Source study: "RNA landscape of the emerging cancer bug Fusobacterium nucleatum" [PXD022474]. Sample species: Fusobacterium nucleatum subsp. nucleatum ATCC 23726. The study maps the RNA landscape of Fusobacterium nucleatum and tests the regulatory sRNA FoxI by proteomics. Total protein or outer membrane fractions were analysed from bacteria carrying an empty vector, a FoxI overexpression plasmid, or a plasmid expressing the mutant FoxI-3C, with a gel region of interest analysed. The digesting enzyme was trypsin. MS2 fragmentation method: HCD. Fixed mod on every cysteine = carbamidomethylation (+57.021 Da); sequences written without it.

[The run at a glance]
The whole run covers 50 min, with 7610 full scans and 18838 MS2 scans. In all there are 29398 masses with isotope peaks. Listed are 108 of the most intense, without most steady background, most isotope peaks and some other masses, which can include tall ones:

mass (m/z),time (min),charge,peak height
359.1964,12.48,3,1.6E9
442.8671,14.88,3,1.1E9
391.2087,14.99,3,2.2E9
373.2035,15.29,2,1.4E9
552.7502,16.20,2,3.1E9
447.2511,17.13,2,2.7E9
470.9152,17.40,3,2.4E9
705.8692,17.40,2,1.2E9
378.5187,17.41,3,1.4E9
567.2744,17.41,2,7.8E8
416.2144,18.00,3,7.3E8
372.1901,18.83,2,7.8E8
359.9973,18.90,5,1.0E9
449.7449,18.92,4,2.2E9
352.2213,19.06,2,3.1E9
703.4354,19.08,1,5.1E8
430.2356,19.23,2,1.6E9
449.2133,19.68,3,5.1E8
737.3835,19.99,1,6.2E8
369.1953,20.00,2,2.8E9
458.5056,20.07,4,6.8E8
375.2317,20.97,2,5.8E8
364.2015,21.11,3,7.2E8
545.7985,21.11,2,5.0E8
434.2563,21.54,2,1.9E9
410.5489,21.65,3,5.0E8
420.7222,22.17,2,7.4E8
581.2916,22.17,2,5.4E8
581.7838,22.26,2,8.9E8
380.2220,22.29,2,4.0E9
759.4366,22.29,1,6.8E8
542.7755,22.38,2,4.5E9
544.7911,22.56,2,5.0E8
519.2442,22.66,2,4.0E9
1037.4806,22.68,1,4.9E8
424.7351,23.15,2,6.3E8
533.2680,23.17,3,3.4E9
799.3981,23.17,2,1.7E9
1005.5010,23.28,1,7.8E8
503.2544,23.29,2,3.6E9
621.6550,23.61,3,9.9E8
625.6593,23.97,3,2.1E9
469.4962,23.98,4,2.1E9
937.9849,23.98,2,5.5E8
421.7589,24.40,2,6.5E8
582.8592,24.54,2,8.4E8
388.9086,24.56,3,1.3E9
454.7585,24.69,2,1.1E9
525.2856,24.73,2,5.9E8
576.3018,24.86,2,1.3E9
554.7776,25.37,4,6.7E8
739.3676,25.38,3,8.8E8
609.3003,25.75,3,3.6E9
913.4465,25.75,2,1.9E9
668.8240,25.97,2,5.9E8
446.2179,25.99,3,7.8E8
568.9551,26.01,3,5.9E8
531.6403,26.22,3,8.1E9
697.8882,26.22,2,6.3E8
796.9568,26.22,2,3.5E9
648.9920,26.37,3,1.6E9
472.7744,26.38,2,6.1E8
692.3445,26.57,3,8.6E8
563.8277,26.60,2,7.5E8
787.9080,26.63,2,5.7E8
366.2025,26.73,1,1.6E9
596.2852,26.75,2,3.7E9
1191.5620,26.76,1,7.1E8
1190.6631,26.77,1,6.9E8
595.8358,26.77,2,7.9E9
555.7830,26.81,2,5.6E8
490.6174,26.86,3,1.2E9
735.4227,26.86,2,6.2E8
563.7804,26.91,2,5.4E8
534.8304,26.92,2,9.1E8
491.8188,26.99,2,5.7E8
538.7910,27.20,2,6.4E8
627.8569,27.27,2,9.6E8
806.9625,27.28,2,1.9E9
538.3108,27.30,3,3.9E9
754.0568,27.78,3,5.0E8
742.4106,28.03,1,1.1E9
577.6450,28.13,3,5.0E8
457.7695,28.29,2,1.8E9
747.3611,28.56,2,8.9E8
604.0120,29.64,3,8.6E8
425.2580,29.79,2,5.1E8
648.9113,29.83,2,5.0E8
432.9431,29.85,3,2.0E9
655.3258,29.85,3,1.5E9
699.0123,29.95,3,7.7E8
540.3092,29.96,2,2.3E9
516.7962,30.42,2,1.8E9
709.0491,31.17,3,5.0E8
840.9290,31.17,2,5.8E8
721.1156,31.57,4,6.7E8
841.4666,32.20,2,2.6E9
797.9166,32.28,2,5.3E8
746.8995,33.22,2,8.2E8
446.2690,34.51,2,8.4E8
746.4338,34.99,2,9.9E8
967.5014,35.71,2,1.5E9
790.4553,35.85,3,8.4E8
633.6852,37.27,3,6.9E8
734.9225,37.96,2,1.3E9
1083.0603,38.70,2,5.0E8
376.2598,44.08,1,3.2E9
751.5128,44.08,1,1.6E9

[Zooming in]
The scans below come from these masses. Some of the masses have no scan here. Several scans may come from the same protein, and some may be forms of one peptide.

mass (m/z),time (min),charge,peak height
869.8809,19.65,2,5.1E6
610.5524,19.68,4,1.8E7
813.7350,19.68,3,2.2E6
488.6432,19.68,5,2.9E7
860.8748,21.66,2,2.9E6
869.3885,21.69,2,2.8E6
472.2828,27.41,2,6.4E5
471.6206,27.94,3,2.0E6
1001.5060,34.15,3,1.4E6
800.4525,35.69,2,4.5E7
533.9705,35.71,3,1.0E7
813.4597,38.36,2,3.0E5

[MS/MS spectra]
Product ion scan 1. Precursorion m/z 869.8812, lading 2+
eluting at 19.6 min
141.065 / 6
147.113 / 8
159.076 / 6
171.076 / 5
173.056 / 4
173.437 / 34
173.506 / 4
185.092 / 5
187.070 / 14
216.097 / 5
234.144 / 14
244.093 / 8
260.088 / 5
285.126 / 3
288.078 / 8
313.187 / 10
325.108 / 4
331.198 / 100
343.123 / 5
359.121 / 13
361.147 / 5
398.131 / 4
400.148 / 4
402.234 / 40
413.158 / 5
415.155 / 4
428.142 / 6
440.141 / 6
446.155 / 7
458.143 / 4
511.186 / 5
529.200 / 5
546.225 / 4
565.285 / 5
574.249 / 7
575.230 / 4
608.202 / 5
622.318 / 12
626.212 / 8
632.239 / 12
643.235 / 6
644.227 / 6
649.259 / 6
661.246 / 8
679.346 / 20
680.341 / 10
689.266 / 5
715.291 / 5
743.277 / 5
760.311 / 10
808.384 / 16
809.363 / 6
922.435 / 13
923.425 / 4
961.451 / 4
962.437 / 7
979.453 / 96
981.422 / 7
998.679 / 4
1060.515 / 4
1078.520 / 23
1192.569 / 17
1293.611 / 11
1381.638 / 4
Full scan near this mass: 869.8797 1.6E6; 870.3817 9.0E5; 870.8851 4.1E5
Proposed sequence: AN[+0.9840]GDSTNVGNEGGYAPSK
Confidence in the match: confident
Fragment matches: 147.113 is y1 | 159.076 is a2 | 173.056 is int. N[+0.9840]G | 185.092 is int. PS | 187.070 is b2 | 216.097 is a3 | 234.144 is y2 | 244.093 is b3 | 260.088 is int. GDS | 313.187 is y3-H2O | 331.198 is y3 | 359.121 is b4 | 402.234 is y4 | 428.142 is b5-H2O | 446.155 is b5 | 622.318 is y6 | 643.235 is b7-H2O | 644.227 is b7-NH3 | 661.246 is b7 | 679.346 is y7 | 743.277 is b8-NH3 | 760.311 is b8 | 808.384 is y8 | 922.435 is y9 | 961.451 is y10-H2O | 962.437 is y10-NH3 | 979.453 is y10 | 1060.515 is y11-H2O | 1078.520 is y11 | 1192.569 is y12 | 1293.611 is y13

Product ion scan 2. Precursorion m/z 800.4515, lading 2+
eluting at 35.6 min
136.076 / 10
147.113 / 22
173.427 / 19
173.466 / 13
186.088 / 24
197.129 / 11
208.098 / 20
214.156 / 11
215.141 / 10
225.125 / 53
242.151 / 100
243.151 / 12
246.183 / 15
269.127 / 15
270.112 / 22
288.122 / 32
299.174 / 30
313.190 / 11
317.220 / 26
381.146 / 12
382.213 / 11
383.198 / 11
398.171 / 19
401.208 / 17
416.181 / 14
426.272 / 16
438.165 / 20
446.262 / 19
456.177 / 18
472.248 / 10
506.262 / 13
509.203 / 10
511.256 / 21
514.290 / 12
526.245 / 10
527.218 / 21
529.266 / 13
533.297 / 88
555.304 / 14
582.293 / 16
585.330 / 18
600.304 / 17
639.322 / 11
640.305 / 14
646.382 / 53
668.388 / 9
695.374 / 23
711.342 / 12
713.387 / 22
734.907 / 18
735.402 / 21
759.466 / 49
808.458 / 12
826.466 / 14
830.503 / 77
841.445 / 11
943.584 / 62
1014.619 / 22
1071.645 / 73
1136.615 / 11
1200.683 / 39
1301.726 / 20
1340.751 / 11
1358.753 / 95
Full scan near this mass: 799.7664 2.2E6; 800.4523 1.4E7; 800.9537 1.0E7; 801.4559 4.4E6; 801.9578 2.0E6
Proposed sequence: IQGTEGALALISEAVK
Confidence in the match: confident
Fragment matches: 147.113 is y1 | 186.088 is int. QG | 214.156 is a2 | 225.125 is b2-NH3 | 242.151 is b2 | 246.183 is y2 | 270.112 is int. GTE-H2O | 288.122 is int. GTE | 299.174 is b3 | 313.190 is int. GALA | 317.220 is y3 | 382.213 is b4-H2O | 383.198 is b4-NH3 | 401.208 is int. ISEA | 416.181 is int. QGTE | 446.262 is y4 | 511.256 is b5-H2O | 529.266 is b5 | 533.297 is y5 | 639.322 is b7-H2O | 640.305 is b7-NH3 | 646.382 is y6 | 734.907 is y15-H2O²⁺ | 735.402 is y15-NH3²⁺ | 759.466 is y7 | 830.503 is y8 | 841.445 is b9 | 943.584 is y9 | 1014.619 is y10 | 1071.645 is y11 | 1200.683 is y12 | 1301.726 is y13 | 1340.751 is y14-H2O | 1358.753 is y14

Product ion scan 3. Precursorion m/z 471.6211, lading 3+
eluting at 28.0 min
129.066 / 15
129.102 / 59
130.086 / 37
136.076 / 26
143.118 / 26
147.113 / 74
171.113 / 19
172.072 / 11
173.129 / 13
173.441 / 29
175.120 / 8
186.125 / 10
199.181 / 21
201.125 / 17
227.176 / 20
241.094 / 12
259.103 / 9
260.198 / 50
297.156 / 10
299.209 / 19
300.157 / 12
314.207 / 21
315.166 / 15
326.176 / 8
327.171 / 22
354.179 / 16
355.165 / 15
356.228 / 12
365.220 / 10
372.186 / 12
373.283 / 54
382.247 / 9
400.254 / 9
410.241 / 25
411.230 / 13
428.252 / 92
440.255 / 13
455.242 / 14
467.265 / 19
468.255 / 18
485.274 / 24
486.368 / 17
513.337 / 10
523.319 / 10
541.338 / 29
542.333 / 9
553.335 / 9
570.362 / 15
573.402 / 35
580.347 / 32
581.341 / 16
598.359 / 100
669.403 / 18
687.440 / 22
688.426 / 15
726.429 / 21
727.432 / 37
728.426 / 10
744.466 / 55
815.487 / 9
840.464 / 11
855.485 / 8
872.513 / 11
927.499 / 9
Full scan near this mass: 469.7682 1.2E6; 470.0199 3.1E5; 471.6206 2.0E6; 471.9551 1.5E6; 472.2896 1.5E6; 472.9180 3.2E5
Proposed sequence: KGIELGAGNSILIK
Confidence in the match: confident
Fragment matches: 129.066 is int. GA | 129.102 is y1-H2O | 130.086 is y1-NH3 | 143.118 is int. GI-CO | 147.113 is y1 | 171.113 is int. GI | 172.072 is int. GN | 173.129 is int. SI-CO | 186.125 is b2 | 199.181 is int. IL-CO | 201.125 is int. SI | 227.176 is int. IL | 241.094 is int. GNS-H2O | 259.103 is int. GNS | 260.198 is y2 | 297.156 is int. NSI-H2O | 299.209 is b3 | 300.157 is int. GIE | 314.207 is int. SIL | 315.166 is int. NSI | 373.283 is y3 | 410.241 is b4-H2O | 411.230 is b4-NH3 | 428.252 is b4 | 455.242 is b10-H2O²⁺ | 486.368 is y4 | 523.319 is b5-H2O | 541.338 is b5 | 570.362 is a6 | 573.402 is y5 | 580.347 is b6-H2O | 581.341 is b6-NH3 | 598.359 is b6 | 669.403 is b7 | 687.440 is y6 | 726.429 is b8 | 727.432 is y7-NH3 | 744.466 is y7 | 840.464 is b9 | 855.485 is y9-NH3 | 872.513 is y9 | 927.499 is b10

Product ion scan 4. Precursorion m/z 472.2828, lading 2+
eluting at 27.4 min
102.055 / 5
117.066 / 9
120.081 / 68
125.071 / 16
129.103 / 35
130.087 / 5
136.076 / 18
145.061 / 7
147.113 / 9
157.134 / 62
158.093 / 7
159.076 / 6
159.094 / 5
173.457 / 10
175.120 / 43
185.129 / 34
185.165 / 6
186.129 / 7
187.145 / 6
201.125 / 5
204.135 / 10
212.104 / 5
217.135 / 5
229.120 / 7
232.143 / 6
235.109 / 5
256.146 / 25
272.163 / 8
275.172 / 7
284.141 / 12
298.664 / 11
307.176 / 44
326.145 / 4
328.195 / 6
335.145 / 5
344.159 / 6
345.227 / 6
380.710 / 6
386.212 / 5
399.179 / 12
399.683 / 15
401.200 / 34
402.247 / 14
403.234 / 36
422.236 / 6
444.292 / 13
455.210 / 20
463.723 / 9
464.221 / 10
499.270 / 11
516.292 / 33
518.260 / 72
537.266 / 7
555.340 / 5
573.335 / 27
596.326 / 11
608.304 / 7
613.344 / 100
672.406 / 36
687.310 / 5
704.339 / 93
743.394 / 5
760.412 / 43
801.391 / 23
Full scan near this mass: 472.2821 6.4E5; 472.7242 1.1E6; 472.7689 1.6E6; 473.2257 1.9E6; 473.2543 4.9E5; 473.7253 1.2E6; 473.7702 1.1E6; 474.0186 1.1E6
Proposed sequence: TGIVEVIGR
Confidence in the match: probable
Fragment matches: 102.055 is E immonium | 158.093 is y1-NH3 | 159.076 is b2 | 175.120 is y1 | 232.143 is y2 | 272.163 is b3 | 328.195 is y3-NH3 | 345.227 is y3 | 444.292 is y4 | 573.335 is y5 | 672.406 is y6
Likely co-fragmented peptide: GSPWDLDR, charge 2, m/z 473.23; its peaks: 145.061 is b2 | 403.234 is y3 | 518.260 is y4 | 704.339 is y5 | 801.391 is y6

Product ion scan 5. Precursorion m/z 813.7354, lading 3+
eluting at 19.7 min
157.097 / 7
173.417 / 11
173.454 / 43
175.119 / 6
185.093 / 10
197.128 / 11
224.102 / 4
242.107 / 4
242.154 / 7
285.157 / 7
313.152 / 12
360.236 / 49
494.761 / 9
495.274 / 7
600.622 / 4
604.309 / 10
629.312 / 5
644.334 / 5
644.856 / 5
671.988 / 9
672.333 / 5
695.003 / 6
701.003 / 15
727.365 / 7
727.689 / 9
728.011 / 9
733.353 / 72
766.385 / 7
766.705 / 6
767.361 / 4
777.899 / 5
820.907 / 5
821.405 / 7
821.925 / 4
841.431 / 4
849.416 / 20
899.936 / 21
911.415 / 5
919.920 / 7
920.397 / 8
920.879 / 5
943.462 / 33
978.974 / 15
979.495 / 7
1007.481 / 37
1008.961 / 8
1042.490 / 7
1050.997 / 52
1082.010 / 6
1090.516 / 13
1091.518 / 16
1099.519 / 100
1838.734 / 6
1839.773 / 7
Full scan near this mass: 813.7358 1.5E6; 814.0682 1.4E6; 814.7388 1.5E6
Proposed sequence: AAVPSGASTGSHEAVELRDEDKGR
Confidence in the match: confident
Fragment matches: 157.097 is int. PS-CO | 175.119 is y1 | 185.093 is int. PS | 197.128 is int. VP | 242.154 is b3 | 313.152 is int. PSGA | 360.236 is y3 | 494.761 is y8²⁺ | 604.309 is y5 | 644.334 is y11²⁺ | 733.353 is y21³⁺ | 820.907 is y14²⁺ | 821.405 is y14²⁺ iso1 | 849.416 is y15²⁺ | 899.936 is y16²⁺ | 943.462 is y17²⁺ | 978.974 is y18²⁺ | 1007.481 is y19²⁺ | 1042.490 is y20-NH3²⁺ | 1050.997 is y20²⁺ | 1090.516 is y21-H2O²⁺ | 1099.519 is y21²⁺

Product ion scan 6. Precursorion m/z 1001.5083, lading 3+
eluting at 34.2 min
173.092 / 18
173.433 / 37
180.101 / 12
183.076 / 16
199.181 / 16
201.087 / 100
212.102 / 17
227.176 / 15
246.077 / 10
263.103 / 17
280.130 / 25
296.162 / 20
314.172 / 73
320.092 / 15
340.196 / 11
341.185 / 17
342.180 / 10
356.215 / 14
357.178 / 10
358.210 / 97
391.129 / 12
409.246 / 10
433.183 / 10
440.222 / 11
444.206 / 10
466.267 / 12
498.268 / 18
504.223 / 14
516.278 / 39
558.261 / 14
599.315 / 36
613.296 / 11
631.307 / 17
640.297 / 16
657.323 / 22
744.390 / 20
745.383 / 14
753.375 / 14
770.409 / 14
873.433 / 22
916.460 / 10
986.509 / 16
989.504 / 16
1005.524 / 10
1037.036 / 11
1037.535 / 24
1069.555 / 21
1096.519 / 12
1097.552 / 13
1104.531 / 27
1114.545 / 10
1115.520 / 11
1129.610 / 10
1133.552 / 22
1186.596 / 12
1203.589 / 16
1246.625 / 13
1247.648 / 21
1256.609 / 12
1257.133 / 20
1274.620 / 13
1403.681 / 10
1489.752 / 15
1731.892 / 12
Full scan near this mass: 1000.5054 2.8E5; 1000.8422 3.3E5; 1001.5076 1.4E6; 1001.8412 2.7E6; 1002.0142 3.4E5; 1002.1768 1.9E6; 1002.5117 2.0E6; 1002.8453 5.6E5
Proposed sequence: EALLGM[+15.9949]DALNQVEIDKIM[+15.9949]LELDGTPNK
Confidence in the match: confident
Fragment matches: 173.092 is a2 | 183.076 is b2-H2O | 199.181 is int. LL-CO | 201.087 is b2 | 212.102 is int. PN | 227.176 is int. LL | 296.162 is b3-H2O | 314.172 is b3 | 320.092 is int. GM[+15.9949]D | 340.196 is y3-H2O | 341.185 is y3-NH3 | 342.180 is int. NQV | 357.178 is int. QVE | 358.210 is y3 | 391.129 is int. GM[+15.9949]DA | 409.246 is b4-H2O | 466.267 is b5-H2O | 498.268 is y5-H2O | 516.278 is y5 | 613.296 is b6-H2O | 631.307 is b6 | 744.390 is y7 | 745.383 is y13²⁺ | 753.375 is b8-CH4SO | 873.433 is y8 | 986.509 is y9 | 1037.036 is y18²⁺ | 1037.535 is y18²⁺ iso1 | 1069.555 is y10-CH4SO | 1133.552 is y10 | 1186.596 is b21²⁺ | 1246.625 is y11 | 1489.752 is y13 | 1731.892 is y15

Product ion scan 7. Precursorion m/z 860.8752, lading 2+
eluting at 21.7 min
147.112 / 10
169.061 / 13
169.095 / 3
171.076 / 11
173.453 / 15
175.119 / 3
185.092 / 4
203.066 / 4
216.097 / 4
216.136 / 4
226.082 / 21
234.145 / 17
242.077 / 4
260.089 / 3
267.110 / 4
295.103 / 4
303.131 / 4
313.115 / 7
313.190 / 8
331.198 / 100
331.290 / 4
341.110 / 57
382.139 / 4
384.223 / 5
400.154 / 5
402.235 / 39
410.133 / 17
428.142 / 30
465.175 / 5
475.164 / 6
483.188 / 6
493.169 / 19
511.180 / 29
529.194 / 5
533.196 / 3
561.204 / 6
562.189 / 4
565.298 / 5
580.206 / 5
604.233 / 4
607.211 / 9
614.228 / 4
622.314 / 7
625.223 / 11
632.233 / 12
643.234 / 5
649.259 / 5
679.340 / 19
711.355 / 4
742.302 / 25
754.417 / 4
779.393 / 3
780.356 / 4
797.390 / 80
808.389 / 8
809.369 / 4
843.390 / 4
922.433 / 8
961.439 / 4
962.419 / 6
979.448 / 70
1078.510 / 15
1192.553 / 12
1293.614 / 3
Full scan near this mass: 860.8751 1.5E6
Against scan 1, this peptide measures about 18.01 Da lighter. The peaks in common include scan 1's y6, y7, y8, y9, y10, y11, y12 and y13. Moved by the same mass: that scan's b2 to 169.061, b3 to 226.082, b4 to 341.110, b5 to 428.142, b7 to 643.234.
Proposed sequence: AN[-17.0265]GDSTNVGNEGGYAPSK
Confidence in the match: likely
Fragment matches: 147.112 is y1 | 169.061 is b2 | 169.095 is int. AP | 185.092 is int. PS | 203.066 is int. DS | 216.097 is int. TN | 216.136 is y2-H2O | 226.082 is b3 | 234.145 is y2 | 242.077 is int. GDS-H2O | 260.089 is int. GDS | 303.131 is int. STN | 313.115 is a4 | 313.190 is y3-H2O | 331.198 is y3 | 341.110 is b4 | 384.223 is y4-H2O | 402.235 is y4 | 410.133 is b5-H2O | 428.142 is b5 | 511.180 is b6-H2O | 529.194 is b6 | 565.298 is y5 | 622.314 is y6 | 625.223 is b7-H2O | 643.234 is b7 | 679.340 is y7 | 742.302 is b8 | 808.389 is y8 | 922.433 is y9 | 961.439 is y10-H2O | 962.419 is y10-NH3 | 979.448 is y10 | 1078.510 is y11 | 1192.553 is y12 | 1293.614 is y13

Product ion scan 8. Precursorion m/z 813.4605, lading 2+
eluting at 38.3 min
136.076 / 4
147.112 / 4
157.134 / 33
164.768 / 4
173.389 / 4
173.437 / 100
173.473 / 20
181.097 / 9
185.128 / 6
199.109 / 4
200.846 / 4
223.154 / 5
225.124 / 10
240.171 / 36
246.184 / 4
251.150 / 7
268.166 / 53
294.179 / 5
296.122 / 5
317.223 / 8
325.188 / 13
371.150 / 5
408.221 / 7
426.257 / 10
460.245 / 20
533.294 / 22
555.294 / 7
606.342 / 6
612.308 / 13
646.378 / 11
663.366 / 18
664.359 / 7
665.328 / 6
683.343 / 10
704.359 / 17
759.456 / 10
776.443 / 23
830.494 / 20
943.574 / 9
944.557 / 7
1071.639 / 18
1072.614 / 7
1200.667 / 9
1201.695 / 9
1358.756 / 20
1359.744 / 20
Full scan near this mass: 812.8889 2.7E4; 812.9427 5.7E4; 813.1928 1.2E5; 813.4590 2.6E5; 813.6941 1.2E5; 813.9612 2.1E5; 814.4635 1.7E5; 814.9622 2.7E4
Against scan 2, the neutral mass is about 26.02 Da heavier. Shared peaks include scan 2's y5, y6, y7, y8, y9, y11, y12 and y14. Shifted by that mass: scan 2's b2 to 268.166, b3 to 325.188.
Proposed sequence: [+26.0157]-IQGTEGALALISEAVK
Confidence in the match: probable
Fragment matches: 147.112 is y1 | 157.134 is int. AL-CO | 185.128 is int. AL | 240.171 is a2 | 246.184 is y2 | 268.166 is b2 | 317.223 is y3 | 325.188 is b3 | 408.221 is b4-H2O | 533.294 is y5 | 612.308 is b6 | 646.378 is y6 | 665.328 is b7-H2O | 683.343 is b7 | 759.456 is y7 | 830.494 is y8 | 943.574 is y9 | 1071.639 is y11 | 1200.667 is y12 | 1358.756 is y14

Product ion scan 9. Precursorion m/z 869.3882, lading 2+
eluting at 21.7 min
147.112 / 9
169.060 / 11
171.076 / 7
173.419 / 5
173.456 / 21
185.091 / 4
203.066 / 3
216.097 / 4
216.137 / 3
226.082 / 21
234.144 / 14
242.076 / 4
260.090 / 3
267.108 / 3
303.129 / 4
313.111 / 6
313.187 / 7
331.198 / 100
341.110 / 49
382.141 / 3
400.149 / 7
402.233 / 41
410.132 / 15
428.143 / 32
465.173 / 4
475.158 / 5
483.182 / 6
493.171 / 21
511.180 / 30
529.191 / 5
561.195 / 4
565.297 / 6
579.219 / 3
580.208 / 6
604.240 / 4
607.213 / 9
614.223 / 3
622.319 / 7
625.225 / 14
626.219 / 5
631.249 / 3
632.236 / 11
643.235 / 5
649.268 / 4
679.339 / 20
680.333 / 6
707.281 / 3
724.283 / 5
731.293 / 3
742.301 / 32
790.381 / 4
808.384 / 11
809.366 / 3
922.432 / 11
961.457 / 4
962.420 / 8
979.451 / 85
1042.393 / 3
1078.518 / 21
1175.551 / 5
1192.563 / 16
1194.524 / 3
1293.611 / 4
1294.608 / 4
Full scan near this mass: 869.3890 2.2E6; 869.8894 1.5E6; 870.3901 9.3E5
Compared with scan 1, this peptide measures about 0.99 Da lighter. Recurring here: scan 1's y6, y7, y8, y9, y10, y11, y12 and y13.
Proposed sequence: ANGDSTNVGNEGGYAPSK
Confidence in the match: confident
Fragment matches: 147.112 is y1 | 169.060 is b2-NH3 | 185.091 is int. PS | 203.066 is int. DS | 216.097 is int. TN | 216.137 is y2-H2O | 226.082 is b3-NH3 | 234.144 is y2 | 242.076 is int. GDS-H2O | 260.090 is int. GDS | 303.129 is int. STN | 313.187 is y3-H2O | 331.198 is y3 | 341.110 is b4-NH3 | 402.233 is y4 | 428.143 is b5-NH3 | 529.191 is b6-NH3 | 565.297 is y5 | 622.319 is y6 | 643.235 is b7-NH3 | 679.339 is y7 | 742.301 is b8-NH3 | 790.381 is y8-H2O | 808.384 is y8 | 922.432 is y9 | 962.420 is y10-NH3 | 979.451 is y10 | 1042.393 is b11-NH3 | 1078.518 is y11 | 1192.563 is y12 | 1293.611 is y13 | 1294.608 is y13 iso1

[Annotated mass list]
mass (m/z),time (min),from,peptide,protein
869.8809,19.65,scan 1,AN[+0.9840]GDSTNVGNEGGYAPSK,eno
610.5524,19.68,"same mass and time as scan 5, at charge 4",AAVPSGASTGSHEAVELRDEDKGR,eno
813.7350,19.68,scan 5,AAVPSGASTGSHEAVELRDEDKGR,eno
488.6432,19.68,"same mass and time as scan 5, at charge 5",AAVPSGASTGSHEAVELRDEDKGR,eno
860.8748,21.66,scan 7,AN[-17.0265]GDSTNVGNEGGYAPSK (uncertain),"eno, if the peptide is right"
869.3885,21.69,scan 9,ANGDSTNVGNEGGYAPSK,eno
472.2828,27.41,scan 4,TGIVEVIGR,eno
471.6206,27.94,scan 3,KGIELGAGNSILIK,eno
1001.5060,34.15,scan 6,EALLGM[+15.9949]DALNQVEIDKIM[+15.9949]LELDGTPNK,a variant or close relative of eno
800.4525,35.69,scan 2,IQGTEGALALISEAVK,eno
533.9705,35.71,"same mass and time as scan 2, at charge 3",IQGTEGALALISEAVK,eno
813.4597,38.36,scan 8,[+26.0157]-IQGTEGALALISEAVK,eno

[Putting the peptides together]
- Scans 1, 2, 3, 4, 5, 6, 8 and 9: 6 peptides of Enolase (eno, Q8RI55) or of its close relatives. Scan 7 may belong here too.